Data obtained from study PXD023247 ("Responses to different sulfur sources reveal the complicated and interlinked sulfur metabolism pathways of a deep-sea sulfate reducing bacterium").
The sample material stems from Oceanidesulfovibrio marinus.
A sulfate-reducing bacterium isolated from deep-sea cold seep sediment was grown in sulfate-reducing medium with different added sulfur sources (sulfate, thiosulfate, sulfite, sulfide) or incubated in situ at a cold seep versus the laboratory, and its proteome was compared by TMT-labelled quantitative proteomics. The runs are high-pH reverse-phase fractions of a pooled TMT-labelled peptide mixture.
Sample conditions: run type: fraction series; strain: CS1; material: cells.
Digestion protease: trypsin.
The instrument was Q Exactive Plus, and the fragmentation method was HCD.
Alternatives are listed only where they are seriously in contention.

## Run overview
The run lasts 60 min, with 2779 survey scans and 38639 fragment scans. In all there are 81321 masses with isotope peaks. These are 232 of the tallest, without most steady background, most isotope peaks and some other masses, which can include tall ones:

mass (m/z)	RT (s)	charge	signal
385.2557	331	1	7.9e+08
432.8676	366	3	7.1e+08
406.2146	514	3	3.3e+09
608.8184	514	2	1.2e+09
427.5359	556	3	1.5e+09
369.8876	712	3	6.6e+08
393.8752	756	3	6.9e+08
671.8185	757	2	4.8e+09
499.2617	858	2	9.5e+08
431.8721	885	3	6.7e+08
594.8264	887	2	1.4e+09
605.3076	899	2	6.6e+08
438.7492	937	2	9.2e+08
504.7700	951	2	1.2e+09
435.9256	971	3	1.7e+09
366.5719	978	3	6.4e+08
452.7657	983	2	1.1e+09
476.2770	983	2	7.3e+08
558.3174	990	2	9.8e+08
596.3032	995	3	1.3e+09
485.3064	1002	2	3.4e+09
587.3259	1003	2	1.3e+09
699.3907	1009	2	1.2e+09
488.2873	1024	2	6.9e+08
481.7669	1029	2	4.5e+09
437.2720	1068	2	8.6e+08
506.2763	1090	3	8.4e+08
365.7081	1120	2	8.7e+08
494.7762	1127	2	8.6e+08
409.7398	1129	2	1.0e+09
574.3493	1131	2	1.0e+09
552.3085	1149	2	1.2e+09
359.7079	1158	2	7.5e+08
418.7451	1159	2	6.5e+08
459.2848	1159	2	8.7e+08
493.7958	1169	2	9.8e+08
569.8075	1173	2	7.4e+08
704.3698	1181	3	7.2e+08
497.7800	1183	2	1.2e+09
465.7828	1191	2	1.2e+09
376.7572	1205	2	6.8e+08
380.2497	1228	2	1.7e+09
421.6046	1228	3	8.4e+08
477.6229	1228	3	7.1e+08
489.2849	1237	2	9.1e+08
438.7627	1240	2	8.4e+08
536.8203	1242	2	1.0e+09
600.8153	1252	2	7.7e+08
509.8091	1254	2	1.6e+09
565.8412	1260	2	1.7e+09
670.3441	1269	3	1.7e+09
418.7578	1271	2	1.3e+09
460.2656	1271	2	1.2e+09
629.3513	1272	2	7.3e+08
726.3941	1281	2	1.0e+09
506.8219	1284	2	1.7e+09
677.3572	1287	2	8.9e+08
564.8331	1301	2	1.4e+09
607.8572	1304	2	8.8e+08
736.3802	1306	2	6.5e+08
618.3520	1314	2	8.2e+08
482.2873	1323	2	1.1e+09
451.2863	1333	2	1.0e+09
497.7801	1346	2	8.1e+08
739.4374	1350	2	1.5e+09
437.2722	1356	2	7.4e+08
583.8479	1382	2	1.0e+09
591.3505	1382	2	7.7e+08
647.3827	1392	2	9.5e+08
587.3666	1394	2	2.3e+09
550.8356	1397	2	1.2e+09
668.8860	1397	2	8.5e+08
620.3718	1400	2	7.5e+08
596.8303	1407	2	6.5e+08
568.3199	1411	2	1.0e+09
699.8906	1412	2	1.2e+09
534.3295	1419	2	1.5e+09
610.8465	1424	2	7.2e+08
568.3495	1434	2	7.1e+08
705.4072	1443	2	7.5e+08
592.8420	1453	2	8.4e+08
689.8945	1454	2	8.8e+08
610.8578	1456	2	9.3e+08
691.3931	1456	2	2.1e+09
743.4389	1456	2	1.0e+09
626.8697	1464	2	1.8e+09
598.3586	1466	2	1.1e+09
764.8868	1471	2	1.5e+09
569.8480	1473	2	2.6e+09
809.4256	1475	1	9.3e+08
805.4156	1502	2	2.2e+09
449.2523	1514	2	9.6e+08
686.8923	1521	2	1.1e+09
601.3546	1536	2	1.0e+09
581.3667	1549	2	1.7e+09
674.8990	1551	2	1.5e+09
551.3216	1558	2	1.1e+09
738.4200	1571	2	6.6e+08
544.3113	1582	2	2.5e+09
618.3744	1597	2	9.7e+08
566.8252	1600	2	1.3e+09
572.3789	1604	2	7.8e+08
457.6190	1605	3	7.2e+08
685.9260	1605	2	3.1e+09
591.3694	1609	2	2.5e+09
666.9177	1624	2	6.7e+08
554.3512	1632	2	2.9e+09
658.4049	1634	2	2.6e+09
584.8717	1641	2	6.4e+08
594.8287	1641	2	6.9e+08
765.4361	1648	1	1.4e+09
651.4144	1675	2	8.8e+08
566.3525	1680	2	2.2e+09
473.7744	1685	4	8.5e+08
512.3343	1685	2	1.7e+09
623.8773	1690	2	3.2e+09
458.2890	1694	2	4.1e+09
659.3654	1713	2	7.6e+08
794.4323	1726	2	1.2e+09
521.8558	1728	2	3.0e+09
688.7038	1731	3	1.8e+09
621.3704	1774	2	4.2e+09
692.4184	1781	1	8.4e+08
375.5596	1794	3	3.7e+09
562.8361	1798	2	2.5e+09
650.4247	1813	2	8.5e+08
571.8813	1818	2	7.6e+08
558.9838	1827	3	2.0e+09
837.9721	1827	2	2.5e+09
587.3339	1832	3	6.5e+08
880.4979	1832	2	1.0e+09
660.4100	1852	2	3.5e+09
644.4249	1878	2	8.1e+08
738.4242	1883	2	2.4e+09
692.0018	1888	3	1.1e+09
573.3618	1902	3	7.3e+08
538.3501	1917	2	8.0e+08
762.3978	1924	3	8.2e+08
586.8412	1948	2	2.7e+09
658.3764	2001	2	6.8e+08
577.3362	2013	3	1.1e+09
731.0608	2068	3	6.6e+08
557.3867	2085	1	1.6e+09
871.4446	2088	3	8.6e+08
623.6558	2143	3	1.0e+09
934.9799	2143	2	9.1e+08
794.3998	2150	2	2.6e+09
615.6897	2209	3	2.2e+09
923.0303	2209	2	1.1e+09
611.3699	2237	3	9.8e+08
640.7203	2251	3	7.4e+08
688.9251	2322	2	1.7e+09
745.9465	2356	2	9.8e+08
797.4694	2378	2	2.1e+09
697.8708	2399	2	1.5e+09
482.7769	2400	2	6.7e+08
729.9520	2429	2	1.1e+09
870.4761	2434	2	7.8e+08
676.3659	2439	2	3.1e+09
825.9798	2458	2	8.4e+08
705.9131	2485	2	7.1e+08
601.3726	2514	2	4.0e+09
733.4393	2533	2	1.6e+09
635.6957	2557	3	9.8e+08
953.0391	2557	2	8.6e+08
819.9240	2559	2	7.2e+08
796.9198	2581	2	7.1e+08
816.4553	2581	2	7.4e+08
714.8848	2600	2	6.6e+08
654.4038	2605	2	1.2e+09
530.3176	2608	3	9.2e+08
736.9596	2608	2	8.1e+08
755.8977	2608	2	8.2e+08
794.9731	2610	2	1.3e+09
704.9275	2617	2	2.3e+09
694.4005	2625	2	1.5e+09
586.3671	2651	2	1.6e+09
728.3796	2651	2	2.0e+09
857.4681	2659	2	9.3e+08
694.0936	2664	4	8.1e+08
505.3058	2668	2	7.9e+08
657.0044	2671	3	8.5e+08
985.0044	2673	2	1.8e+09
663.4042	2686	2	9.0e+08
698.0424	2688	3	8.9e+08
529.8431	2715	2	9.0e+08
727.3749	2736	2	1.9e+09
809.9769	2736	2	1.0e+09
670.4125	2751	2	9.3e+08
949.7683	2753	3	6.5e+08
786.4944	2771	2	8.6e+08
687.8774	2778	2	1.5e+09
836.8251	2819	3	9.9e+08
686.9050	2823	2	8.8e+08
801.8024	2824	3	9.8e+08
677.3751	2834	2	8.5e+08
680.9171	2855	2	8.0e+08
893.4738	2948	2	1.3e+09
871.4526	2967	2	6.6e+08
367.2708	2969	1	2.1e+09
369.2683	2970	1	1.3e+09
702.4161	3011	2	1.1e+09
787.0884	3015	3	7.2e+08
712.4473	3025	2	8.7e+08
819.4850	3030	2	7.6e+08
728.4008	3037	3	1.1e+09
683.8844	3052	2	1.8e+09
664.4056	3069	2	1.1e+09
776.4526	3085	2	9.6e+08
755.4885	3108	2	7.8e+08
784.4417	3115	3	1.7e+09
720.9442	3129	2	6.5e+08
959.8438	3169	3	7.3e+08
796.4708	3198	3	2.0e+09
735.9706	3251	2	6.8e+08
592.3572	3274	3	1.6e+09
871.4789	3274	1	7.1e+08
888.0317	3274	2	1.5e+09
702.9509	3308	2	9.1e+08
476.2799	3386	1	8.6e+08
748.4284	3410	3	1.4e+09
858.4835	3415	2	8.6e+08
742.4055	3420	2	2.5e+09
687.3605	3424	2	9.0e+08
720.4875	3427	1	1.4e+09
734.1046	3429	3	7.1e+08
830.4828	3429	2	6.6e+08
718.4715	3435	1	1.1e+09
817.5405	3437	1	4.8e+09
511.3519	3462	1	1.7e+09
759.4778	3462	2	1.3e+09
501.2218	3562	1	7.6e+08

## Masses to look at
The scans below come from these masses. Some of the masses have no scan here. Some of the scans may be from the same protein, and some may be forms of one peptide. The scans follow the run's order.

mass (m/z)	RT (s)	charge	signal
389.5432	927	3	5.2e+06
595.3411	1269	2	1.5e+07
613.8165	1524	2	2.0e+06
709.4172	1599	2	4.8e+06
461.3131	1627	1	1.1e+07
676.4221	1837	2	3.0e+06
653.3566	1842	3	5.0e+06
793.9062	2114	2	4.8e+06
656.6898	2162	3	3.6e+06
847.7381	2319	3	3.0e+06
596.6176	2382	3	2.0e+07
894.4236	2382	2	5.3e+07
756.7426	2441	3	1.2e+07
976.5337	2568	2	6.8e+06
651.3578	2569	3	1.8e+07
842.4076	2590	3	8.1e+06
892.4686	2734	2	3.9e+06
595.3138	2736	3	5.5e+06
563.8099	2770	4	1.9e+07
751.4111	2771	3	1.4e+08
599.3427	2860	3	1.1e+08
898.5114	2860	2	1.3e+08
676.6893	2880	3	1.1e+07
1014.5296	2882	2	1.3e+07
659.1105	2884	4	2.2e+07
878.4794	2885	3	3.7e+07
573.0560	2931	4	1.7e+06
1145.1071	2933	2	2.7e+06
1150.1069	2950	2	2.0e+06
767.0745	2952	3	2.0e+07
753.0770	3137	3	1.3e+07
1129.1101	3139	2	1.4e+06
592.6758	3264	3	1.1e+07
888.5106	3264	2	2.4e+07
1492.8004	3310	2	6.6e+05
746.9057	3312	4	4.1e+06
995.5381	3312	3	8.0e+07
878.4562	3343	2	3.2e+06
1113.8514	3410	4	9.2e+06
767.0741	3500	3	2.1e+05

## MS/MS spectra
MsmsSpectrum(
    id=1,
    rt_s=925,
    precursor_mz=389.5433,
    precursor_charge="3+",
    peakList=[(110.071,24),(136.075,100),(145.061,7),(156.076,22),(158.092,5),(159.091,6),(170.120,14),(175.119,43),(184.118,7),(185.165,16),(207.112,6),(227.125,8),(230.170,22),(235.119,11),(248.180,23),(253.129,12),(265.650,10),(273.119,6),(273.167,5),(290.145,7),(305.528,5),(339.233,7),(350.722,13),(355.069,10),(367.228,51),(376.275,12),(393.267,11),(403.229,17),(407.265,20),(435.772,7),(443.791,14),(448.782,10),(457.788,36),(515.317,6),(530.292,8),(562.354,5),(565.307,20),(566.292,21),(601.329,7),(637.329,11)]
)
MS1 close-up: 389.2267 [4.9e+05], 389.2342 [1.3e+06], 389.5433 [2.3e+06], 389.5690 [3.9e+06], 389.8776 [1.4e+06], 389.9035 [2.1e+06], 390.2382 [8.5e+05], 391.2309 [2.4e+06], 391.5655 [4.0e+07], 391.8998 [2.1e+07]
Fragment annotation:
175.119  y1
290.145  y2
403.229  y3
566.292  y4
637.329  y5
367.228  b1
184.118  b1++
530.292  b2
265.650  b2++
601.329  b3
158.092  y1-NH3
273.119  y2-NH3
339.233  a1
110.071  imm(H)
136.075  imm(Y)
230.170  intact tag
Putative IDs:
- [TMT6plex]-HYAYLDR (very strong)

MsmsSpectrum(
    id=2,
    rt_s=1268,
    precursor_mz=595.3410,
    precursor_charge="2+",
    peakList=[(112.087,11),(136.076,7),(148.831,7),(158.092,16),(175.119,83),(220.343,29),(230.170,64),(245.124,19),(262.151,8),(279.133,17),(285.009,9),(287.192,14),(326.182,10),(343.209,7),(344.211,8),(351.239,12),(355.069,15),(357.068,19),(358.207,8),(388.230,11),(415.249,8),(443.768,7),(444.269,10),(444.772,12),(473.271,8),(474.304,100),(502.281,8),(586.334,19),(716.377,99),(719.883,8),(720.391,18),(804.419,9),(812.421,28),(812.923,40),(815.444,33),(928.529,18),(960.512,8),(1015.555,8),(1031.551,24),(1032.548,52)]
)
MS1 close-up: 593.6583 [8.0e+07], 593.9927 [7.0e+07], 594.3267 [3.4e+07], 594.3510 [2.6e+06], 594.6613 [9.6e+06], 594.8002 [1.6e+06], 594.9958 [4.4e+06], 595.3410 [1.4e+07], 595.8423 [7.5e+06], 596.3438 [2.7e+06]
Fragment annotation:
175.119  y1
262.151  y2
474.304  y4
287.192  b1
415.249  b2
502.281  b3
716.377  b5
815.444  b6
928.529  b7
1015.555  b8
158.092  y1-NH3
245.124  y2-NH3
358.207  y3-NH3
586.334  parent-H2O++
112.087  imm(R-NH3)
230.170  intact tag
Putative IDs:
- [TMT6plex]-GQSVDVLSR (very strong)

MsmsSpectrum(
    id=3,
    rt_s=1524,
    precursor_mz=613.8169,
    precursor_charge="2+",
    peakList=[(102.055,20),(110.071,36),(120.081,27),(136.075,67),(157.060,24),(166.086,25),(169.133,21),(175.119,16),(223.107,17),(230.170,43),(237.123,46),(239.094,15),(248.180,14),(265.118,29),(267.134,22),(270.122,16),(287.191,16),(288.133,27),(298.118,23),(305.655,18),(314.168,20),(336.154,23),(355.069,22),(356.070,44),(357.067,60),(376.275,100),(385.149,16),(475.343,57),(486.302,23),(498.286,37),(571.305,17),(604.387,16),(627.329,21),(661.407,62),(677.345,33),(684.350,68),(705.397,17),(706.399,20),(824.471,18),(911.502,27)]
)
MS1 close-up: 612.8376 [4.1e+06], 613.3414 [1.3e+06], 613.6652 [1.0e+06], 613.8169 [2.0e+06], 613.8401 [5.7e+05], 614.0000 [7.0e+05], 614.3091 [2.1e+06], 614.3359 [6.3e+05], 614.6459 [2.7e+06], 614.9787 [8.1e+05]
Fragment annotation: no ion series assigned
Putative IDs: no peptide assigned

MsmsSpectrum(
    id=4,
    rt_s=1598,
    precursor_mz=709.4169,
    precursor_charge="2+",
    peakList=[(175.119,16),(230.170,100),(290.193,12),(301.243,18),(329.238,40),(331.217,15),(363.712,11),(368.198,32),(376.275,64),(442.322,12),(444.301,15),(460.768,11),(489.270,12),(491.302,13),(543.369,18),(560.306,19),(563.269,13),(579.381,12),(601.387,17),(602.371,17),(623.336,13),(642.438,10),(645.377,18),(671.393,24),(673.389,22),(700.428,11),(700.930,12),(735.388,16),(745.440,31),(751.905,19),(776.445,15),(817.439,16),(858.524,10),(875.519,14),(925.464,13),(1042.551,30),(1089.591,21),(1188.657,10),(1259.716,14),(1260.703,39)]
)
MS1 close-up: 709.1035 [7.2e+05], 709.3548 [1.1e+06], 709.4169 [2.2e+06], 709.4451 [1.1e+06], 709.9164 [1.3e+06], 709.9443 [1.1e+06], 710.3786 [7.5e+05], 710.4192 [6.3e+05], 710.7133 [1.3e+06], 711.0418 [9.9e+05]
Fragment annotation:
376.275  y1
601.387  y4
745.440  y6
858.524  y7
1089.591  y9
329.238  b1
489.270  b2
560.306  b3
673.389  b4
817.439  b6
1042.551  b9
671.393  y5-NH3
301.243  a1
230.170  intact tag
Putative IDs:
- [TMT6plex]-VC[Carbamidomethyl]ALGSGPAK[TMT6plex] (very strong)

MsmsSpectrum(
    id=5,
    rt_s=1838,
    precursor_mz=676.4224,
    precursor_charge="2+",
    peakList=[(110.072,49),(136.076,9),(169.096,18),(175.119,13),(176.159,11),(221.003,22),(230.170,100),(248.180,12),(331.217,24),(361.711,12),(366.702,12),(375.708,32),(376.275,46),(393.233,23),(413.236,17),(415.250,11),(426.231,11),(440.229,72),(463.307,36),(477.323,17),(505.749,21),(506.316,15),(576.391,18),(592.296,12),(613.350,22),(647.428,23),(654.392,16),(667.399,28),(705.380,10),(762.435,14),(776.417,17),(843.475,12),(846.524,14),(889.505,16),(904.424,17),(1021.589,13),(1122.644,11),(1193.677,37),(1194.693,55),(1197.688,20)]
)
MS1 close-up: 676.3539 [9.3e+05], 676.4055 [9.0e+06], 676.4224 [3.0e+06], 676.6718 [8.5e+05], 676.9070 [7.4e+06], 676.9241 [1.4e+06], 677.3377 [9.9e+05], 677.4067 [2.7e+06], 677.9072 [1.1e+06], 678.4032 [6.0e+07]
Fragment annotation:
376.275  y1
477.323  y2
846.524  y5
393.233  b1
506.316  b2
762.435  b4
415.250  y5-NH3++
136.076  imm(Y)
230.170  intact tag
Putative IDs:
- [TMT6plex]-YIQQITK[TMT6plex] (very strong)

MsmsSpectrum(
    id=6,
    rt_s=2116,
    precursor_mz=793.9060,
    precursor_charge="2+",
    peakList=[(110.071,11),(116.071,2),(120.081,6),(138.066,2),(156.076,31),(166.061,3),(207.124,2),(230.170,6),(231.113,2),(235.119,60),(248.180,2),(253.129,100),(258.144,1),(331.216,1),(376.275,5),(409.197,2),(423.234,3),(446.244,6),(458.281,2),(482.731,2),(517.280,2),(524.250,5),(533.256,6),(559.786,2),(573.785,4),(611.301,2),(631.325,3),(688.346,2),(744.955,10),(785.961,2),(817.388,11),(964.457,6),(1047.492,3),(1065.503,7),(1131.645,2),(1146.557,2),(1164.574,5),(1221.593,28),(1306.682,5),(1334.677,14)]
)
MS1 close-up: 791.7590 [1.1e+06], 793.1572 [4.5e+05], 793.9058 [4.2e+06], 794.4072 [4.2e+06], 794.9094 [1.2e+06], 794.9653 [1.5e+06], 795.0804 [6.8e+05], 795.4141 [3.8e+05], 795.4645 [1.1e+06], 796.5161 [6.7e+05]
Fragment annotation:
156.076  y1
253.129  y2
423.234  y4
331.216  b1
446.244  b2
517.280  b3
631.325  b4
688.346  b5
817.388  b6
964.457  b7
1065.503  b8
1164.574  b9
1221.593  b10
1334.677  b11
138.066  y1-H2O
235.119  y2-H2O
1047.492  b8-H2O
1146.557  b9-H2O
1306.682  a11
258.144  internal TVG
110.071  imm(H)
120.081  imm(F)
230.170  intact tag
Putative IDs:
- [TMT6plex]-TDANGEFTVGIPH (very strong)

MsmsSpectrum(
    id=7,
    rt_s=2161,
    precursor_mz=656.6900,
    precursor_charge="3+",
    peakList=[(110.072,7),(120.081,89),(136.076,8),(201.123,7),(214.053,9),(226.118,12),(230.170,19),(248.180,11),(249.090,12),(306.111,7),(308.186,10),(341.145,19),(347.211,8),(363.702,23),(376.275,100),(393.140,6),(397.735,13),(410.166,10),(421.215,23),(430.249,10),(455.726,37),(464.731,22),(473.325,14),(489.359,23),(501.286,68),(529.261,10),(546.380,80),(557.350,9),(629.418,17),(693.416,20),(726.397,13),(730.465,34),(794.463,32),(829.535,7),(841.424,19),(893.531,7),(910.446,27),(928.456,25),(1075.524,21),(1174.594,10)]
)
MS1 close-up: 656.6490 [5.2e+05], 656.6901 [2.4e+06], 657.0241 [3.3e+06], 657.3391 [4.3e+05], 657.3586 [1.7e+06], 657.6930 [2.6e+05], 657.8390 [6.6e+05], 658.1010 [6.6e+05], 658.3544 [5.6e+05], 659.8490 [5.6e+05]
Fragment annotation:
376.275  y1
489.359  y2
546.380  y3
693.416  y4
347.211  y4++
794.463  y5
397.735  y5++
893.531  y6
430.249  b2
501.286  b3
726.397  b5
841.424  b6
928.456  b7
1075.524  b8
1174.594  b9
629.418  y4-CH4SO
730.465  y5-CH4SO
829.535  y6-CH4SO
910.446  b7-H2O
201.123  internal VT
226.118  internal PQ
249.090  internal TM[Oxidation]
306.111  internal TM[Oxidation]G
341.145  internal PQD
120.081  imm(F)
230.170  intact tag
Putative IDs:
- [TMT6plex]-AEAPQDSFVTM[Oxidation]GIK[TMT6plex] (very strong)

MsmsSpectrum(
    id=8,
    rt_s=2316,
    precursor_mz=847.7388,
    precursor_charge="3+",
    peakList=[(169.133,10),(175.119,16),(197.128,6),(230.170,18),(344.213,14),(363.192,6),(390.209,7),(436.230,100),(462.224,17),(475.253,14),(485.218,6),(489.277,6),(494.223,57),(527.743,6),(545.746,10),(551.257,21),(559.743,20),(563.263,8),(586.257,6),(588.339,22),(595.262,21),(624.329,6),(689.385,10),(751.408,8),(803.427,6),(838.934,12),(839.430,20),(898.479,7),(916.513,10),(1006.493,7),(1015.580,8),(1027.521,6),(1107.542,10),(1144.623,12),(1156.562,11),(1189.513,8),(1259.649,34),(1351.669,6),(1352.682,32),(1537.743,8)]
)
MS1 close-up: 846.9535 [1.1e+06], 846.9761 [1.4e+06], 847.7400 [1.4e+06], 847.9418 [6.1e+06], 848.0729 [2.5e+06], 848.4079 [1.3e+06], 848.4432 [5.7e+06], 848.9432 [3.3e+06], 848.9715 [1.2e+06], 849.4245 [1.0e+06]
Fragment annotation:
175.119  y1
390.209  y3
489.277  y4
751.408  y6
898.479  y7
1027.521  y8
1156.562  y9
1352.682  y11
624.329  b4
363.192  b5++
494.223  b7++
559.743  b8++
1189.513  b9
595.262  b9++
1537.743  y13-NH3
485.218  b7-H2O++
586.257  b9-H2O++
169.133  internal PV-CO
197.128  internal PV
230.170  intact tag
Putative IDs:
- [TMT6plex]-EAGHTM[Oxidation]DMAPVEEFYVVSQR (very strong)

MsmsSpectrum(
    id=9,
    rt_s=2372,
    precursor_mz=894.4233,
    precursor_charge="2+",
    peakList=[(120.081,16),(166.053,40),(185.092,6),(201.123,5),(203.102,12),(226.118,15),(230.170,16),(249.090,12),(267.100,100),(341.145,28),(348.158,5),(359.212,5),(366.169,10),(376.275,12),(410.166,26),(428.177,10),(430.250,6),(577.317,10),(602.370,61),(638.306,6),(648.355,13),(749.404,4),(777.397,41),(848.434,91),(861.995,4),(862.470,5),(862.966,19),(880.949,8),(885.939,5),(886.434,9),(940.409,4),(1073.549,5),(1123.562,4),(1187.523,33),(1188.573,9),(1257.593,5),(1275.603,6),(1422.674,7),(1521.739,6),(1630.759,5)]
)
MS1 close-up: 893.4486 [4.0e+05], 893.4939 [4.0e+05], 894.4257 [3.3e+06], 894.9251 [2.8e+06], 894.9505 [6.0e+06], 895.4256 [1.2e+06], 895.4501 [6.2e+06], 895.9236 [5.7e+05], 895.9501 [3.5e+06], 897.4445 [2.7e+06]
Fragment annotation:
166.053  y1
267.100  y2
366.169  y3
940.409  y8
359.212  b1
430.250  b2
577.317  b3
648.355  b4
777.397  b5
848.434  b6
1073.549  b8
1188.573  b9
1275.603  b10
1422.674  b11
1521.739  b12
203.102  y2-CH4SO
249.090  y2-H2O
348.158  y3-H2O
1257.593  b10-H2O
749.404  a5
201.123  internal VT
226.118  internal PQ
341.145  internal PQD
428.177  internal PQDS
120.081  imm(F)
230.170  intact tag
Putative IDs:
- [TMT6plex]-EAFAEAPQDSFVTM[Oxidation] (very strong)

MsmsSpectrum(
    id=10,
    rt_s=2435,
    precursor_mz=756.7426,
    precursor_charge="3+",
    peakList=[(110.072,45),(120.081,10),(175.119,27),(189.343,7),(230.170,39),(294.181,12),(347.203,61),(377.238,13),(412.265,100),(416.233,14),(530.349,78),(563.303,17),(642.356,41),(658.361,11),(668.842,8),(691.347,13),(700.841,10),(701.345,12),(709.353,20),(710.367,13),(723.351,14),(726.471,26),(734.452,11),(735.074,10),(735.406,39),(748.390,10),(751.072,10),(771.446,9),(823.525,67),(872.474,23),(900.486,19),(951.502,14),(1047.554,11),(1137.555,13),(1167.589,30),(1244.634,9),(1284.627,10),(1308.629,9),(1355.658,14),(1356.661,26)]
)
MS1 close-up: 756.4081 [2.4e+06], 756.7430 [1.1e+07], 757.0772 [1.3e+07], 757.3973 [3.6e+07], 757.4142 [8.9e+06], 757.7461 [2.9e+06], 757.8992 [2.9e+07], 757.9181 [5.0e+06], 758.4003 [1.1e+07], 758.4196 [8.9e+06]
Fragment annotation:
530.349  y3
726.471  y5
823.525  y6
412.265  y6++
416.233  b2
658.361  b4
771.446  b5
900.486  b6
1047.554  b7
1308.629  b9
723.351  b10++
1244.634  b9-CH4SO
735.406  parent-CH4SO+++
751.072  parent-NH3+++
294.181  internal PPV
110.072  imm(H)
120.081  imm(F)
230.170  intact tag
Putative IDs:
- [TMT6plex]-ADLEIEFM[Oxidation]NHPPVPGK[TMT6plex] (very strong)

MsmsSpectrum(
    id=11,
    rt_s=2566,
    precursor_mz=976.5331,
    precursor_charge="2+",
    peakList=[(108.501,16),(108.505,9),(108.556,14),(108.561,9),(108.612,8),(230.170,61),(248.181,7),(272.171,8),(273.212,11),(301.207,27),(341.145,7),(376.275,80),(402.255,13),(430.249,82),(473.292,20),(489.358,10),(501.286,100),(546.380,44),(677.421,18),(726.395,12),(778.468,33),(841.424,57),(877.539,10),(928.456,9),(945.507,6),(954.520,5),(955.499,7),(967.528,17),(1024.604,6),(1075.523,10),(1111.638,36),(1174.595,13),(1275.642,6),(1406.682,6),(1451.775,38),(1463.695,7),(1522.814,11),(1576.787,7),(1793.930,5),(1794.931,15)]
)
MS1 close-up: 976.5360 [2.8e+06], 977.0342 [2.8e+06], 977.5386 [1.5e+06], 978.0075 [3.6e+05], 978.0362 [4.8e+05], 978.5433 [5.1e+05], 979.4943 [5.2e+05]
Compared with scan 7, this peptide measures about 16.00 Da lighter. The peaks in common include that scan's b5, b6, b7, b8, b9, y1, y2 and y3. Shifted by that mass: that scan's y4 to 677.421, y5 to 778.468, y6 to 877.539.
Fragment annotation:
376.275  y1
489.358  y2
546.380  y3
677.421  y4
778.468  y5
877.539  y6
1024.604  y7
1111.638  y8
1451.775  y11
1522.814  y12
301.207  b1
430.249  b2
501.286  b3
726.395  b5
841.424  b6
928.456  b7
1075.523  b8
1174.595  b9
1275.642  b10
1406.682  b11
1463.695  b12
1576.787  b13
273.212  a1
402.255  a2
473.292  a3
967.528  parent-H2O++
341.145  internal PQD
230.170  intact tag
Putative IDs:
- [TMT6plex]-AEAPQDSFVTMGIK[TMT6plex] (very strong)

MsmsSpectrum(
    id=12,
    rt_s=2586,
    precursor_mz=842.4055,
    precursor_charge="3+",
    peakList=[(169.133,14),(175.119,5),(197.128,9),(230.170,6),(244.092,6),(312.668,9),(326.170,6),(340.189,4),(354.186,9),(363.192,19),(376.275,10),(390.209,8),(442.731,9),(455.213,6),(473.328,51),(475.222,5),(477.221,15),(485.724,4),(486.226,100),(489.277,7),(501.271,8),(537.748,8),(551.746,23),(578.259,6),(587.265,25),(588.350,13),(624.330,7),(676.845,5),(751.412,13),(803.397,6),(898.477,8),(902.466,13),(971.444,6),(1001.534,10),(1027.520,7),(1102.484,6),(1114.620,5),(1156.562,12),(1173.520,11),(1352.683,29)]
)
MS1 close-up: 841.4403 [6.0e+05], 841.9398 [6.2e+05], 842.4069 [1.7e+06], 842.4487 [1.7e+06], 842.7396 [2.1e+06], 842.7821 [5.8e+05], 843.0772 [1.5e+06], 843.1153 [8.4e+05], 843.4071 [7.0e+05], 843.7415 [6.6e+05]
Compared with scan 8, the neutral mass is about 16.00 Da lighter. The peaks in common include scan 8's y1, y3, y4, y6, y7, y8, y9 and y11. Shifted by that mass, divided by the ion's charge: scan 8's b7++ to 486.226, b8++ to 551.746, b9 to 1173.520, b9++ to 587.265.
Fragment annotation:
175.119  y1
390.209  y3
489.277  y4
588.350  y5
751.412  y6
898.477  y7
1027.520  y8
1156.562  y9
1352.683  y11
676.845  y11++
624.330  b4
312.668  b4++
363.192  b5++
971.444  b7
486.226  b7++
1102.484  b8
551.746  b8++
1173.520  b9
587.265  b9++
354.186  b5-H2O++
477.221  b7-H2O++
578.259  b9-H2O++
169.133  internal PV-CO
197.128  internal PV
326.170  internal PVE
455.213  internal PVEE
230.170  intact tag
Putative IDs:
- [TMT6plex]-EAGHTMDMAPVEEFYVVSQR (very strong)

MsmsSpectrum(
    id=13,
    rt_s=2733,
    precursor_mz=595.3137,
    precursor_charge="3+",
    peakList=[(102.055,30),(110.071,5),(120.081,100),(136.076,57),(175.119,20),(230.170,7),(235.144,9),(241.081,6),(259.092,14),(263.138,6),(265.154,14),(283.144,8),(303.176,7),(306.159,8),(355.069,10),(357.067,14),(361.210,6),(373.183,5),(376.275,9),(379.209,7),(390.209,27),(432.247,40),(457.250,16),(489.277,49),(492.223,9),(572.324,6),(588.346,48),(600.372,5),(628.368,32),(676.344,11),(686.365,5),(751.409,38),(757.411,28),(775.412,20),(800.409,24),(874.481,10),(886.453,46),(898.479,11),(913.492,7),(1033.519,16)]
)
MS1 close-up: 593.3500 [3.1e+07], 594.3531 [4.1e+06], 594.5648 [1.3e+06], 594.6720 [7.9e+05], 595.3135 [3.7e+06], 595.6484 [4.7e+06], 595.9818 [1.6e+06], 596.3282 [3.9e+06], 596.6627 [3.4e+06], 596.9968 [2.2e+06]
Compared with scan 12, the neutral mass is about 741.28 Da lighter. Shared peaks include scan 12's y1, y3, y4, y5, y6 and y7. Moved by the same mass: that scan's b8 to 361.210 (b1 here), b9 to 432.247 (b2 here).
Fragment annotation:
175.119  y1
303.176  y2
390.209  y3
489.277  y4
588.346  y5
751.409  y6
898.479  y7
361.210  b1
432.247  b2
628.368  b4
757.411  b5
886.453  b6
1033.519  b7
373.183  y3-NH3
600.372  a4
235.144  internal YV-CO
241.081  internal EE-H2O
259.092  internal EE
263.138  internal YV
102.055  imm(E)
120.081  imm(F)
136.076  imm(Y)
230.170  intact tag
Putative IDs:
- [TMT6plex]-MAPVEEFYVVSQR (very strong)

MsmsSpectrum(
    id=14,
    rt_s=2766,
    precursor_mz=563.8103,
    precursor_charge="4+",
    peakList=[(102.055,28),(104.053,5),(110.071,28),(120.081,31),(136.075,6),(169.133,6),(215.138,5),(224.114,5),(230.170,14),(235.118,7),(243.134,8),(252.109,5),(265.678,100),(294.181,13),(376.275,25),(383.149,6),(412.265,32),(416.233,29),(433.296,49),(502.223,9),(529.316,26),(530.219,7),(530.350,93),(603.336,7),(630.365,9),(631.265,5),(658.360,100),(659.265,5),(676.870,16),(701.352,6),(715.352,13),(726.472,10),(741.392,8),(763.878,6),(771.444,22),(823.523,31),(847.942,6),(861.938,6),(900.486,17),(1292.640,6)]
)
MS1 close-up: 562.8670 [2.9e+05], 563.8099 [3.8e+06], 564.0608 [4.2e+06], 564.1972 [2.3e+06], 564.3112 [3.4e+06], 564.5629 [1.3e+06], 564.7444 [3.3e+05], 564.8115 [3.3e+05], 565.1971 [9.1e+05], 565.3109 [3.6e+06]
Compared with scan 10, the neutral mass is about 15.99 Da lighter. The peaks in common include that scan's b2, b4, b5, b6, y3, y5, y6 and y6++. Shifted by that mass, divided by the ion's charge: that scan's b9 to 1292.640, b10++ to 715.352.
Fragment annotation:
376.275  y1
433.296  y2
530.350  y3
265.678  y3++
726.472  y5
823.523  y6
412.265  y6++
603.336  y9++
676.870  y10++
741.392  y11++
416.233  b2
529.316  b3
658.360  b4
771.444  b5
900.486  b6
1292.640  b9
715.352  b10++
763.878  b11++
861.938  b13++
630.365  a4
215.138  internal LE-CO
224.114  internal NH-CO
235.118  internal HP
243.134  internal LE
252.109  internal NH
294.181  internal PPV
383.149  internal MNH
530.219  internal FMNH
102.055  imm(E)
104.053  imm(M)
110.071  imm(H)
120.081  imm(F)
230.170  intact tag
Putative IDs:
- [TMT6plex]-ADLEIEFMNHPPVPGK[TMT6plex] (very strong)

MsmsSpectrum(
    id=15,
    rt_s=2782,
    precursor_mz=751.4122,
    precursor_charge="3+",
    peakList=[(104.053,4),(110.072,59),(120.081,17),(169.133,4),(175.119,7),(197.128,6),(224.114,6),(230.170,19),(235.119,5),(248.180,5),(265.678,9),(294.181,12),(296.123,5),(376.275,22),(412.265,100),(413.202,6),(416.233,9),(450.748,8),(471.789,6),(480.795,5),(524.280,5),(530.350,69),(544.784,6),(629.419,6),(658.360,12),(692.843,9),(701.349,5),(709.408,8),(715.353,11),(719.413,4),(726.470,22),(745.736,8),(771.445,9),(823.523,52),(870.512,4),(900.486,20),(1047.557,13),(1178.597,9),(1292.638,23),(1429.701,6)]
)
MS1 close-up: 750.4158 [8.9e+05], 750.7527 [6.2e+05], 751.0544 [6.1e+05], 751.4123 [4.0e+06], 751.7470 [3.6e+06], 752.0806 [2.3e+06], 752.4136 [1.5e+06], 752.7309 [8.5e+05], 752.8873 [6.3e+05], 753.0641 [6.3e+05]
The same neutral mass as scan 14, at another charge and at about the same time. Shared peaks include that scan's b9, b10++, y1, y3, y3++, y5, y6 and y6++.
Fragment annotation:
376.275  y1
530.350  y3
265.678  y3++
629.419  y4
726.470  y5
823.523  y6
412.265  y6++
480.795  y7++
416.233  b2
658.360  b4
771.445  b5
900.486  b6
1047.557  b7
1178.597  b8
1292.638  b9
1429.701  b10
715.353  b10++
745.736  parent-NH3+++
169.133  internal PV-CO
197.128  internal PV
235.119  internal HP
294.181  internal PPV
104.053  imm(M)
110.072  imm(H)
120.081  imm(F)
230.170  intact tag
Putative IDs:
- [TMT6plex]-ADLEIEFMNHPPVPGK[TMT6plex] (very strong)

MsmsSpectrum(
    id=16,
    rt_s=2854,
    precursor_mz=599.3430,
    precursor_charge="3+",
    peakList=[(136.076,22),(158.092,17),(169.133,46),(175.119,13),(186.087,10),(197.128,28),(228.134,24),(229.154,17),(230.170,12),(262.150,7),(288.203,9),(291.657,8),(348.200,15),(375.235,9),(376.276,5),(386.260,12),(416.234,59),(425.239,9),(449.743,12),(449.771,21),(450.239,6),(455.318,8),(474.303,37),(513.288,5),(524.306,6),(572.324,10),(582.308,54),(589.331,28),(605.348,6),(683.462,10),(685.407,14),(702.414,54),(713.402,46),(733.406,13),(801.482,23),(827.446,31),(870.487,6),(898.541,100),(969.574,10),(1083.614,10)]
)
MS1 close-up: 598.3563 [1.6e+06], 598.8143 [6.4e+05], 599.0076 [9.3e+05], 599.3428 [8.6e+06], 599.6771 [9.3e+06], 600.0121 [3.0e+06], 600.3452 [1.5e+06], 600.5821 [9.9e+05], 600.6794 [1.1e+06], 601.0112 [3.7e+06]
Fragment annotation:
175.119  y1
262.150  y2
375.235  y3
474.303  y4
589.331  y5
702.414  y6
801.482  y7
898.541  y8
449.771  y8++
969.574  y9
1083.614  y10
416.234  b2
513.288  b3
713.402  b5
827.446  b6
158.092  y1-NH3
582.308  b4-H2O
685.407  a5
169.133  internal PV-CO
186.087  internal NA
197.128  internal PV
228.134  internal IN
425.239  internal PVLD
524.306  internal PVLDV
230.170  intact tag
Putative IDs:
- [TMT6plex]-ADPSINAPVLDVISR (very strong)

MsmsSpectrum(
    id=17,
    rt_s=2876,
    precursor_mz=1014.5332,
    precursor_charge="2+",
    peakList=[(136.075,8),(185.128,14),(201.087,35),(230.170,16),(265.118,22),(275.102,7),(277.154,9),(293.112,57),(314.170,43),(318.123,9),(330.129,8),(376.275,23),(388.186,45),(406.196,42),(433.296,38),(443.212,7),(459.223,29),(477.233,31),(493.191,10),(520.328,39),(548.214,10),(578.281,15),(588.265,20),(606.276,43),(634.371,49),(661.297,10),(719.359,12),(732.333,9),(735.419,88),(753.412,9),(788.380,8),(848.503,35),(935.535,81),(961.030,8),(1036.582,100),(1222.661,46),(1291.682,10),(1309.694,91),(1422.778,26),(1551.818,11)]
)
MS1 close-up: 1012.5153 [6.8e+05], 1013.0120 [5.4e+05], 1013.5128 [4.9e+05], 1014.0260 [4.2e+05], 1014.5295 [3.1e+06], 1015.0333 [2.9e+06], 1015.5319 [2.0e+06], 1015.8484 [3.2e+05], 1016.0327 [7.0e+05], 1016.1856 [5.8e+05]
Fragment annotation:
376.275  y1
433.296  y2
520.328  y3
634.371  y4
735.419  y5
848.503  y6
935.535  y7
1036.582  y8
1222.661  y9
1309.694  y10
1422.778  y11
1551.818  y12
293.112  b2
406.196  b3
477.233  b4
606.276  b5
719.359  b6
1291.682  y10-H2O
275.102  b2-H2O
388.186  b3-H2O
459.223  b4-H2O
588.265  b5-H2O
788.380  b7-H2O
265.118  a2
578.281  a5
185.128  internal LA
201.087  internal AE
277.154  internal YL
314.170  internal LAE
136.075  imm(Y)
230.170  intact tag
Putative IDs:
- EYLAEISWTSLTNSGK[TMT6plex] (very strong)

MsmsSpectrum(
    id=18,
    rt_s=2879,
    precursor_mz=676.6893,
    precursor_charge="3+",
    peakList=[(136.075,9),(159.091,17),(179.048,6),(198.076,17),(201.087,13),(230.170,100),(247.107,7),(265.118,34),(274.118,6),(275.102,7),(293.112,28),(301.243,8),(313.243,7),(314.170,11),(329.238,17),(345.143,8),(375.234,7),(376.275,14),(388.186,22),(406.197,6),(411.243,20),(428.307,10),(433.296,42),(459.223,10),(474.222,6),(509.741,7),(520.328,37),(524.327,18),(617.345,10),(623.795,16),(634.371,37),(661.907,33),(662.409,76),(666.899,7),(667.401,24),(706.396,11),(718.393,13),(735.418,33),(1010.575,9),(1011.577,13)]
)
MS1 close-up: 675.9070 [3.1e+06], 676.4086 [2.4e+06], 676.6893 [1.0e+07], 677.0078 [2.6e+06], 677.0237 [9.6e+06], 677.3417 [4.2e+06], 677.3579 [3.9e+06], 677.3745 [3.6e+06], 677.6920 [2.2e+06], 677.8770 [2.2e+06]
Same neutral mass as scan 17, in a different charge state and at about the same time. Recurring here: scan 17's b2, b3, y1, y2, y3, y4 and y5.
Fragment annotation:
376.275  y1
433.296  y2
520.328  y3
634.371  y4
735.418  y5
293.112  b2
406.197  b3
617.345  y4-NH3
718.393  y5-NH3
275.102  b2-H2O
388.186  b3-H2O
459.223  b4-H2O
265.118  a2
201.087  internal AE
274.118  internal SW
314.170  internal LAE
136.075  imm(Y)
159.091  imm(W)
230.170  intact tag
Putative IDs:
- EYLAEISWTSLTNSGK[TMT6plex] (strong)

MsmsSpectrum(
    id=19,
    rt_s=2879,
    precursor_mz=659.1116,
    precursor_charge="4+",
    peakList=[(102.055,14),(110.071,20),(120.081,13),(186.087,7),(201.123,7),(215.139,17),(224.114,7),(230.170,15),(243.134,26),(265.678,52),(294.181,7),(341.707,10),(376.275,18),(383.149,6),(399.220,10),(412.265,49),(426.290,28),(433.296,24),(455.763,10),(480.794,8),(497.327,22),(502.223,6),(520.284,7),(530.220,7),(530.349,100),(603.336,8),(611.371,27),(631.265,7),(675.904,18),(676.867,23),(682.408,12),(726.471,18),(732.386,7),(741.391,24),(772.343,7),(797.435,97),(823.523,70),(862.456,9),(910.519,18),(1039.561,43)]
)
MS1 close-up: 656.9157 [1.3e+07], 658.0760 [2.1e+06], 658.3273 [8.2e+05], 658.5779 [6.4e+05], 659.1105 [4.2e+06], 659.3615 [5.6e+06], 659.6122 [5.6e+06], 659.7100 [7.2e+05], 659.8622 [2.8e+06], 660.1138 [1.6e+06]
Compared with scan 15, this peptide measures about 381.20 Da heavier. The peaks in common include that scan's y1, y3, y3++, y5, y6, y6++ and y7++. Moved by the same mass: that scan's b2 to 797.435 (b6 here), b4 to 1039.561 (b8 here).
Fragment annotation:
376.275  y1
433.296  y2
530.349  y3
265.678  y3++
726.471  y5
823.523  y6
412.265  y6++
480.794  y7++
603.336  y9++
676.867  y10++
741.391  y11++
862.456  y13++
426.290  b2
497.327  b3
611.371  b4
682.408  b5
797.435  b6
910.519  b7
1039.561  b8
732.386  y11-H2O++
186.087  internal AN
215.139  internal LE-CO
243.134  internal LE
294.181  internal PPV
383.149  internal MNH
530.220  internal FMNH
102.055  imm(E)
110.071  imm(H)
120.081  imm(F)
230.170  intact tag
Putative IDs:
- [TMT6plex]-PVANADLEIEFMNHPPVPGK[TMT6plex] (very strong)

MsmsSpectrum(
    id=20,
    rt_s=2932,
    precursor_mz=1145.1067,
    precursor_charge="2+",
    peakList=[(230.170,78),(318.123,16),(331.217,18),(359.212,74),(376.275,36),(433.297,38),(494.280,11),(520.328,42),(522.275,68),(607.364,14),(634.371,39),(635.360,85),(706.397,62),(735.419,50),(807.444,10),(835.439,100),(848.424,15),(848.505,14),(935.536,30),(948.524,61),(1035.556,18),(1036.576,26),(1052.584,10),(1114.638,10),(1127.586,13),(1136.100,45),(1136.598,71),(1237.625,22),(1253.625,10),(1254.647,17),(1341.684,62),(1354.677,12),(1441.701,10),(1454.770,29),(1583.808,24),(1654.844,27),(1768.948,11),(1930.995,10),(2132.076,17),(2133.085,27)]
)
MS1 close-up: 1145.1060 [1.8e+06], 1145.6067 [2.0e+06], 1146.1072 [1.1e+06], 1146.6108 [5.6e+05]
Relative to scan 17, this peptide measures about 261.15 Da heavier. The peaks in common include scan 17's y1, y2, y3, y4, y5, y6, y7 and y8.
Fragment annotation:
376.275  y1
433.297  y2
520.328  y3
634.371  y4
735.419  y5
848.505  y6
935.536  y7
1036.576  y8
1254.647  y9
1341.684  y10
1454.770  y11
1583.808  y12
1654.844  y13
1930.995  y15
359.212  b1
522.275  b2
635.360  b3
706.397  b4
835.439  b5
948.524  b6
1035.556  b7
1253.625  b8
1354.677  b9
1441.701  b10
1237.625  y9-NH3
331.217  a1
494.280  a2
607.364  a3
807.444  a5
1136.100  parent-H2O++
1136.598  parent-NH3++
230.170  intact tag
Putative IDs:
- [TMT6plex]-EYLAEISW[Dioxidation]TSLTNSGK[TMT6plex] (strong)

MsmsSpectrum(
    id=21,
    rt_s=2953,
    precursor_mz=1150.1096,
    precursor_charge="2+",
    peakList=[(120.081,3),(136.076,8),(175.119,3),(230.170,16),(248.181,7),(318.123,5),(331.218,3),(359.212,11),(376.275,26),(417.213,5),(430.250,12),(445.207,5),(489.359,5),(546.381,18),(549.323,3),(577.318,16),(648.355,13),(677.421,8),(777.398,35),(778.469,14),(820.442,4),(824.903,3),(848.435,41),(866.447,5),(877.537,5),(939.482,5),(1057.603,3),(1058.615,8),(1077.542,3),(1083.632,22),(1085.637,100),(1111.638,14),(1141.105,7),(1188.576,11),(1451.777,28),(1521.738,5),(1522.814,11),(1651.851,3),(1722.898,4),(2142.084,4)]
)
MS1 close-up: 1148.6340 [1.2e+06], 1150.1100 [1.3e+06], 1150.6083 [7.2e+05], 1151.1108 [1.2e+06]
Against scan 11, this peptide measures about 347.15 Da heavier. The peaks in common include scan 11's y2, y3, y4, y5, y6, y8, y11 and y12. Moved by the same mass: scan 11's b1 to 648.355 (b4 here), b2 to 777.398 (b5 here), b3 to 848.435 (b6 here), b6 to 1188.576 (b9 here), b9 to 1521.738 (b12 here).
Fragment annotation:
376.275  y1
489.359  y2
546.381  y3
677.421  y4
778.469  y5
877.537  y6
1111.638  y8
1451.777  y11
1522.814  y12
1651.851  y13
1722.898  y14
359.212  b1
430.250  b2
577.318  b3
648.355  b4
777.398  b5
848.435  b6
1188.576  b9
1521.738  b12
331.218  a1
549.323  a3
820.442  a6
1141.105  parent-H2O++
120.081  imm(F)
230.170  intact tag
Putative IDs:
- [TMT6plex]-EAFAEAPQDSFVTMGIK[TMT6plex] (very strong)

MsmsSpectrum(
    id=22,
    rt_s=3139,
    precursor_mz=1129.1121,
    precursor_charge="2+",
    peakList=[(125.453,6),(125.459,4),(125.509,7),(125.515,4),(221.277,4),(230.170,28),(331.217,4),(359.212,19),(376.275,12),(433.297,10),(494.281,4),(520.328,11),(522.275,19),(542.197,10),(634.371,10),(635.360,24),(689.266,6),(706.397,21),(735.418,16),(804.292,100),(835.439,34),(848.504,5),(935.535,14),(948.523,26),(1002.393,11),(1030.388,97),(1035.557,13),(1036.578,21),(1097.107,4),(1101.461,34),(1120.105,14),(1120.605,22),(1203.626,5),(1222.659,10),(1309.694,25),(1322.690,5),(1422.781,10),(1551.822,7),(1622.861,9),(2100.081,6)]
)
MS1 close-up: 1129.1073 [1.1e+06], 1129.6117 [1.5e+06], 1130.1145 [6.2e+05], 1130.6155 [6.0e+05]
Against scan 17, the neutral mass is about 229.16 Da heavier. Recurring here: that scan's y5, y6, y7, y8, y9, y10, y11 and y12. Shifted by that mass: that scan's b2 to 522.275, b3 to 635.360, b4 to 706.397, b5 to 835.439, b6 to 948.523.
Fragment annotation:
376.275  y1
433.297  y2
520.328  y3
634.371  y4
735.418  y5
848.504  y6
935.535  y7
1036.578  y8
1222.659  y9
1309.694  y10
1422.781  y11
1551.822  y12
1622.861  y13
359.212  b1
522.275  b2
635.360  b3
706.397  b4
835.439  b5
948.523  b6
1035.557  b7
1322.690  b9
1203.626  b8-H2O
331.217  a1
494.281  a2
1120.105  parent-H2O++
1120.605  parent-NH3++
230.170  intact tag
Putative IDs:
- [TMT6plex]-EYLAEISWTSLTNSGK[TMT6plex] (very strong)

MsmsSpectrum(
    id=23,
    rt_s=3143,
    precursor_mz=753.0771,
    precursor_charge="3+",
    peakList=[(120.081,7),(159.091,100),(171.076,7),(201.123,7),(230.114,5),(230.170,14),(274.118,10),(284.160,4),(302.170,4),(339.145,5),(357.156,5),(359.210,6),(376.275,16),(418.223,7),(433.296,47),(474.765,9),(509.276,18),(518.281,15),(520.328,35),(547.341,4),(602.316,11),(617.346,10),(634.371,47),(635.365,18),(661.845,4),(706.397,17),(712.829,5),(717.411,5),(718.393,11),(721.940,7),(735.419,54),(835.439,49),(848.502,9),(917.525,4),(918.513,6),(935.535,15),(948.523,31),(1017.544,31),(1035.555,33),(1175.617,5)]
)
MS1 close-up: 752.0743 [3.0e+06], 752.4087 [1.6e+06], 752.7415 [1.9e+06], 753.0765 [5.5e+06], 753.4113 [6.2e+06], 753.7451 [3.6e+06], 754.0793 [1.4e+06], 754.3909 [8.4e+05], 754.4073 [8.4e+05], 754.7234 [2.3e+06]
The same neutral mass as scan 22, in a different charge state and at about the same time. Recurring here: that scan's b7, y1, y2, y3, y4, y5, y6 and y7.
Fragment annotation:
376.275  y1
433.296  y2
520.328  y3
634.371  y4
735.419  y5
848.502  y6
935.535  y7
359.210  b1
635.365  b3
706.397  b4
835.439  b5
948.523  b6
1035.555  b7
717.411  y5-H2O
718.393  y5-NH3
917.525  y7-H2O
918.513  y7-NH3
617.346  b3-H2O
1017.544  b7-H2O
201.123  internal IS
274.118  internal SW
284.160  internal TSL-H2O
302.170  internal TSL
159.091  imm(W)
230.170  intact tag
Putative IDs:
- [TMT6plex]-EYLAEISWTSLTNSGK[TMT6plex] (very strong)

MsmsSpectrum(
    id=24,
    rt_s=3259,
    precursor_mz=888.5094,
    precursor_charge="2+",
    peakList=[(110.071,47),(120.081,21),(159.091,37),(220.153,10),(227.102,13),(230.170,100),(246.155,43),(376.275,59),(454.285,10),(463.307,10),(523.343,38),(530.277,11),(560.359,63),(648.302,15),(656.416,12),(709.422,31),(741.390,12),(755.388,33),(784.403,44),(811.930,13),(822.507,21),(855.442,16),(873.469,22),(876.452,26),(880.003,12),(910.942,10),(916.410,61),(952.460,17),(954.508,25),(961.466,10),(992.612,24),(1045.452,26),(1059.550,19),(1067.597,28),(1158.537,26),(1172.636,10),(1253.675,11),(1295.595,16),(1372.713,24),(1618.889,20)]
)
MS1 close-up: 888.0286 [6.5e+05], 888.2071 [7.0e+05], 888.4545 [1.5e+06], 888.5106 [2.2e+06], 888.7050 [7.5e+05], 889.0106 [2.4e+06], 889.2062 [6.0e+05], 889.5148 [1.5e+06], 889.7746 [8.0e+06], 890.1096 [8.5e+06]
Fragment annotation:
376.275  y1
523.343  y2
709.422  y3
822.507  y4
992.612  y6
454.285  b2
784.403  b5
855.442  b6
954.508  b7
1067.597  b8
1253.675  b9
120.081  imm(F)
159.091  imm(W)
230.170  intact tag
Putative IDs:
- [TMT6plex]-E[Dehydrated]LSQDAVLWFK[TMT6plex] (moderate)
- [TMT6plex]-ELSQD[Dehydrated]AVLWFK[TMT6plex] (very weak)
- [TMT6plex]-ELS[Dehydrated]QDAVLWFK[TMT6plex] (very weak)

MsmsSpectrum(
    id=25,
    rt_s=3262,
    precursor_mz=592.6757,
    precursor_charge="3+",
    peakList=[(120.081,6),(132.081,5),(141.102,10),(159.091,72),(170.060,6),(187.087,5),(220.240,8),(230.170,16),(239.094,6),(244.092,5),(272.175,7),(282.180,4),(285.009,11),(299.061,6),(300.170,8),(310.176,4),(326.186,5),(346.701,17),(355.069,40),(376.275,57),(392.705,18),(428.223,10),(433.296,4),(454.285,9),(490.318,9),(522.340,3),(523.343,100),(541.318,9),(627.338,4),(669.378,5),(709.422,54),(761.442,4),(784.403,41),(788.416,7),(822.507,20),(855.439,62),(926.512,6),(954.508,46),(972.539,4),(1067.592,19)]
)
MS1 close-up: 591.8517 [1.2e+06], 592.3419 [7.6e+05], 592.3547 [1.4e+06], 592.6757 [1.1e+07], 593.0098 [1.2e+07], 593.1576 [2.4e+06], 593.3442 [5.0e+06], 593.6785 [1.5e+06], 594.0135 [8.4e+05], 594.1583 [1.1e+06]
Fragment annotation:
376.275  y1
523.343  y2
709.422  y3
822.507  y4
454.285  b2
541.318  b3
669.378  b4
784.403  b5
855.439  b6
954.508  b7
1067.592  b8
346.701  y3-NH3++
926.512  a7
244.092  internal QD
272.175  internal LW-CO
300.170  internal LW
120.081  imm(F)
159.091  imm(W)
230.170  intact tag
Putative IDs:
- [TMT6plex]-E[Dehydrated]LSQDAVLWFK[TMT6plex] (moderate)
- [TMT6plex]-ELS[Dehydrated]QDAVLWFK[TMT6plex] (very weak)

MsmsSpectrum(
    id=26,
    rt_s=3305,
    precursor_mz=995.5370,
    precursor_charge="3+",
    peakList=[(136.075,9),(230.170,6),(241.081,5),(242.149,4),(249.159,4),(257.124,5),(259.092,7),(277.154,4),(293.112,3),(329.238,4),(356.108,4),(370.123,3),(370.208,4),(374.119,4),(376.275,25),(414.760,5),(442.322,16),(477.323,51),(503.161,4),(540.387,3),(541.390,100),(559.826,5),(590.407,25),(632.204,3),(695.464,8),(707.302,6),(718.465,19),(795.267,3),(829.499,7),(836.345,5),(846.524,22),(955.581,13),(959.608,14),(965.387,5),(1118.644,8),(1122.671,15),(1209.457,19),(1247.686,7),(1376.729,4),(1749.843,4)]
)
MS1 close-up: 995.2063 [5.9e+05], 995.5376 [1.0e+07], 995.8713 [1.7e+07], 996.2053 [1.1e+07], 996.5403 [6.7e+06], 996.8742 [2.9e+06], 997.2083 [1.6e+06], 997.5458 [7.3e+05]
Against scan 5, this peptide measures about 1632.76 Da heavier. Recurring here: that scan's y1, y2 and y5.
Fragment annotation:
376.275  y1
477.323  y2
590.407  y3
718.465  y4
846.524  y5
959.608  y6
1122.671  y7
329.238  b1
442.322  b2
541.390  b3
695.464  b5
955.581  b7
1118.644  b8
1247.686  b9
1376.729  b10
1749.843  b13
829.499  y5-NH3
414.760  y5-H2O++
241.081  internal EE-H2O
242.149  internal IQ
249.159  internal IY-CO
257.124  internal QQ
259.092  internal EE
277.154  internal IY
293.112  internal YE
356.108  internal EED-H2O
370.208  internal IQQ
374.119  internal EED
503.161  internal EEED
707.302  internal PGPYYE
136.075  imm(Y)
230.170  intact tag
Putative IDs:
- [TMT6plex]-VLVPGPYYEEEEDIYIQQITK[TMT6plex] (very strong)

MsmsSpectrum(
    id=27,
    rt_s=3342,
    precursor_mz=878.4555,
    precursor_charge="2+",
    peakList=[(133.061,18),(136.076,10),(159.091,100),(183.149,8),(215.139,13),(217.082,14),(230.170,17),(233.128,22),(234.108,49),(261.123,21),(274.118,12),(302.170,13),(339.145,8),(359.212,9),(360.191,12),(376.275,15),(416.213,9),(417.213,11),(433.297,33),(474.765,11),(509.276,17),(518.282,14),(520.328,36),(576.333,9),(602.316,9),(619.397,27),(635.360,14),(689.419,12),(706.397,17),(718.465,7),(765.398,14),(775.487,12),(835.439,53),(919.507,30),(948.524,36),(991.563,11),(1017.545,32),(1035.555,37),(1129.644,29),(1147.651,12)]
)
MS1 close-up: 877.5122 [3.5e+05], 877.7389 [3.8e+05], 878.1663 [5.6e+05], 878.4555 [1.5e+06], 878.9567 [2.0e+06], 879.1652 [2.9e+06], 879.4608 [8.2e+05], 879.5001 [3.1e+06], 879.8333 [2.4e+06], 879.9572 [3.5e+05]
Against scan 23, the neutral mass is about 501.31 Da lighter. Shared peaks include scan 23's b1, b3, b4, b5, b6 and b7. Shifted by that mass: scan 23's y4 to 133.061 (y1 here), y5 to 234.108 (y2 here).
Fragment annotation:
133.061  y1
234.108  y2
359.212  b1
635.360  b3
706.397  b4
835.439  b5
948.524  b6
1035.555  b7
217.082  y2-NH3
416.213  y4-H2O
1017.545  b7-H2O
215.139  internal LT
274.118  internal SW
302.170  internal TSL
136.076  imm(Y)
159.091  imm(W)
230.170  intact tag
Putative IDs:
- [TMT6plex]-EYLAEISWTSLTN (very strong)

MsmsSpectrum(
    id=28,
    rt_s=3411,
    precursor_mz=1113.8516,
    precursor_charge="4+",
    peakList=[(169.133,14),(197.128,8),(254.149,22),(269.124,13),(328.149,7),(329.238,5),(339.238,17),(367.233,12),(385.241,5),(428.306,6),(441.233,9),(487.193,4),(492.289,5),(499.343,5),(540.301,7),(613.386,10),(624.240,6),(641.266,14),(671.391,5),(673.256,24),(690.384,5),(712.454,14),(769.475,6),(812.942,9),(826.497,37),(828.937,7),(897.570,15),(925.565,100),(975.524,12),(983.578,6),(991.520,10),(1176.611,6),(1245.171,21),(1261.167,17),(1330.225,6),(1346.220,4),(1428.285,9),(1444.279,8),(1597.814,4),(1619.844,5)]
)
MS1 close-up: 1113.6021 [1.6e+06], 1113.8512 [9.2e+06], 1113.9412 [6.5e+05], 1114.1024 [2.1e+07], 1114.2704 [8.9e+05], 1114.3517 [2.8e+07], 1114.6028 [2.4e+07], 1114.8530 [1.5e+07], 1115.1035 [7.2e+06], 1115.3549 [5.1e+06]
Fragment annotation:
812.942  y12++
975.524  y15++
1245.171  y20++
1330.225  y22++
1428.285  y24++
1176.611  y30+++
329.238  b1
428.306  b2
499.343  b3
613.386  b4
712.454  b5
769.475  b6
826.497  b7
925.565  b8
1597.814  b14
897.570  a8
169.133  internal VP-CO
197.128  internal VP
254.149  internal GVP
269.124  internal PGN
328.149  internal PTE
367.233  internal PVGL
441.233  internal LPTE
487.193  internal PGNW[Dioxidation]
540.301  internal PTEIV
673.256  internal PGNW[Dioxidation]GE
Putative IDs:
- [TMT6plex]-VVANVGGVPGNW[Dioxidation]GEPVGLPTEIVPLDK[TMT6plex]PYANWTGGVFR (very weak)

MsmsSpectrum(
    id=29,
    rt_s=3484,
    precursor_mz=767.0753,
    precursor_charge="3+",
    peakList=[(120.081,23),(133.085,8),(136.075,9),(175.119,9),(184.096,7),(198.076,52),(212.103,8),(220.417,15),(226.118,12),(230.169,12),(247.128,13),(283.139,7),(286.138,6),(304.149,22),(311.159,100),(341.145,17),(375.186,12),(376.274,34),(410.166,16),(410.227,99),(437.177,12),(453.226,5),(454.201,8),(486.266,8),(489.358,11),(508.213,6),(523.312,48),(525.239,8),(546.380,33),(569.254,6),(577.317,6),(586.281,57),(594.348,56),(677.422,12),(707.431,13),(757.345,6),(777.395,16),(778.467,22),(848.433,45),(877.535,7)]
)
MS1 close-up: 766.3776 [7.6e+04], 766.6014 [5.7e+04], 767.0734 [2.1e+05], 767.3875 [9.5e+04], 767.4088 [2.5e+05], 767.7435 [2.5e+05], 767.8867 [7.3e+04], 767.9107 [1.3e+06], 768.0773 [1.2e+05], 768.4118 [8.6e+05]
The same neutral mass as scan 21, at another charge, but 9 min later. Recurring here: that scan's b5, b6, y1, y2, y3, y4, y5 and y6.
Fragment annotation:
376.274  y1
489.358  y2
546.380  y3
677.422  y4
778.467  y5
877.535  y6
577.317  b3
777.395  b5
848.433  b6
341.145  internal PQD
120.081  imm(F)
230.169  intact tag
Putative IDs:
- [TMT6plex]-EAFAEAPQDSFVTMGIK[TMT6plex] (very strong)

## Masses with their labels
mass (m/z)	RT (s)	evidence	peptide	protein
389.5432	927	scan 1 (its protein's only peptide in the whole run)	[TMT6plex]-HYAYLDR	Uncharacterized protein (A0ABX6NFP9) (rests on one peptide)
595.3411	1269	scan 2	[TMT6plex]-GQSVDVLSR	SH3 domain-containing protein (A0ABX6NK61)
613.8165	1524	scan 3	unlabelled	-
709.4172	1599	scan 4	[TMT6plex]-VC[Carbamidomethyl]ALGSGPAK[TMT6plex]	DUF4198 domain-containing protein (A0A6P1ZCS2)
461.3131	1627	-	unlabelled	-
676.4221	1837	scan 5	[TMT6plex]-YIQQITK[TMT6plex]	DUF4198 domain-containing protein (A0A6P1ZCS2)
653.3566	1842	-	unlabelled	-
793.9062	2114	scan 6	[TMT6plex]-TDANGEFTVGIPH	DUF4198 domain-containing protein (A0A6P1ZCS2)
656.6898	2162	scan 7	[TMT6plex]-AEAPQDSFVTM[Oxidation]GIK[TMT6plex]	DUF4198 domain-containing protein (A0A6P1ZCS2)
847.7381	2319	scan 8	[TMT6plex]-EAGHTM[Oxidation]DMAPVEEFYVVSQR	DUF4198 domain-containing protein (A0A6P1ZCS2)
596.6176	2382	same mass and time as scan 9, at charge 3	[TMT6plex]-EAFAEAPQDSFVTM[Oxidation]	DUF4198 domain-containing protein (A0A6P1ZCS2)
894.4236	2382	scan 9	[TMT6plex]-EAFAEAPQDSFVTM[Oxidation]	DUF4198 domain-containing protein (A0A6P1ZCS2)
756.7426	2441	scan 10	[TMT6plex]-ADLEIEFM[Oxidation]NHPPVPGK[TMT6plex]	DUF4198 domain-containing protein (A0A6P1ZCS2)
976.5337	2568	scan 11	[TMT6plex]-AEAPQDSFVTMGIK[TMT6plex]	DUF4198 domain-containing protein (A0A6P1ZCS2)
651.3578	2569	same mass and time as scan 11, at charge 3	[TMT6plex]-AEAPQDSFVTMGIK[TMT6plex]	DUF4198 domain-containing protein (A0A6P1ZCS2)
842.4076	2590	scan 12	[TMT6plex]-EAGHTMDMAPVEEFYVVSQR	DUF4198 domain-containing protein (A0A6P1ZCS2)
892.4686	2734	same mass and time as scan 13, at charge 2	[TMT6plex]-MAPVEEFYVVSQR	DUF4198 domain-containing protein (A0A6P1ZCS2)
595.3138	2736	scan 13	[TMT6plex]-MAPVEEFYVVSQR	DUF4198 domain-containing protein (A0A6P1ZCS2)
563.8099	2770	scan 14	[TMT6plex]-ADLEIEFMNHPPVPGK[TMT6plex]	DUF4198 domain-containing protein (A0A6P1ZCS2)
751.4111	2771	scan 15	[TMT6plex]-ADLEIEFMNHPPVPGK[TMT6plex]	DUF4198 domain-containing protein (A0A6P1ZCS2)
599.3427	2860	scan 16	[TMT6plex]-ADPSINAPVLDVISR	SH3 domain-containing protein (A0ABX6NK61)
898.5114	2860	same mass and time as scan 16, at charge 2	[TMT6plex]-ADPSINAPVLDVISR	SH3 domain-containing protein (A0ABX6NK61)
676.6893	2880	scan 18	EYLAEISWTSLTNSGK[TMT6plex]	DUF4198 domain-containing protein (A0A6P1ZCS2)
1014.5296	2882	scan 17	EYLAEISWTSLTNSGK[TMT6plex]	DUF4198 domain-containing protein (A0A6P1ZCS2)
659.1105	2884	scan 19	[TMT6plex]-PVANADLEIEFMNHPPVPGK[TMT6plex]	DUF4198 domain-containing protein (A0A6P1ZCS2)
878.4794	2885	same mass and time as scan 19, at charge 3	[TMT6plex]-PVANADLEIEFMNHPPVPGK[TMT6plex]	DUF4198 domain-containing protein (A0A6P1ZCS2)
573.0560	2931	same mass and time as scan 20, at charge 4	[TMT6plex]-EYLAEISW[Dioxidation]TSLTNSGK[TMT6plex]	DUF4198 domain-containing protein (A0A6P1ZCS2)
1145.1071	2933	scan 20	[TMT6plex]-EYLAEISW[Dioxidation]TSLTNSGK[TMT6plex]	DUF4198 domain-containing protein (A0A6P1ZCS2)
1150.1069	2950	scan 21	[TMT6plex]-EAFAEAPQDSFVTMGIK[TMT6plex]	DUF4198 domain-containing protein (A0A6P1ZCS2)
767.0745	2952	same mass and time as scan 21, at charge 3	[TMT6plex]-EAFAEAPQDSFVTMGIK[TMT6plex]	DUF4198 domain-containing protein (A0A6P1ZCS2)
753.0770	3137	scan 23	[TMT6plex]-EYLAEISWTSLTNSGK[TMT6plex]	DUF4198 domain-containing protein (A0A6P1ZCS2)
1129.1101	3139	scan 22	[TMT6plex]-EYLAEISWTSLTNSGK[TMT6plex]	DUF4198 domain-containing protein (A0A6P1ZCS2)
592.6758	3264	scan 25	[TMT6plex]-E[Dehydrated]LSQDAVLWFK[TMT6plex] (site uncertain)	DUF4198 domain-containing protein (A0A6P1ZCS2)
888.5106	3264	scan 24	[TMT6plex]-E[Dehydrated]LSQDAVLWFK[TMT6plex] (site uncertain)	DUF4198 domain-containing protein (A0A6P1ZCS2)
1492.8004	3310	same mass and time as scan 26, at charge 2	[TMT6plex]-VLVPGPYYEEEEDIYIQQITK[TMT6plex]	DUF4198 domain-containing protein (A0A6P1ZCS2)
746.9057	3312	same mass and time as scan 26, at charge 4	[TMT6plex]-VLVPGPYYEEEEDIYIQQITK[TMT6plex]	DUF4198 domain-containing protein (A0A6P1ZCS2)
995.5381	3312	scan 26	[TMT6plex]-VLVPGPYYEEEEDIYIQQITK[TMT6plex]	DUF4198 domain-containing protein (A0A6P1ZCS2)
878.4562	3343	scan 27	[TMT6plex]-EYLAEISWTSLTN	DUF4198 domain-containing protein (A0A6P1ZCS2)
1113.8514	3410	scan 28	[TMT6plex]-VVANVGGVPGNW[Dioxidation]GEPVGLPTEIVPLDK[TMT6plex]PYANWTGGVFR (only a guess)	DUF4198 domain-containing protein (A0A6P1ZCS2), if the peptide is right
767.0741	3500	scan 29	[TMT6plex]-EAFAEAPQDSFVTMGIK[TMT6plex]	DUF4198 domain-containing protein (A0A6P1ZCS2)

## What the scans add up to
- Scans 2 and 16: 2 peptides of SH3 domain-containing protein (E8L03_16410, A0ABX6NK61). These scans cover residues 51-74 of its 133 residues.
- Scans 4, 5, 6, 7, 8, 9, 10, 11, 12, 13, 14, 15, 17, 18, 19, 20, 21, 22, 23, 24, 25, 26, 27 and 29: 14 peptides of DUF4198 domain-containing protein (DQK91_18590, A0A6P1ZCS2). These scans cover residues 49-68, 81-96, 116-136, 183-202, 208-237, 243-252 and 258-268 of its 273 residues. Scan 28 may belong here too.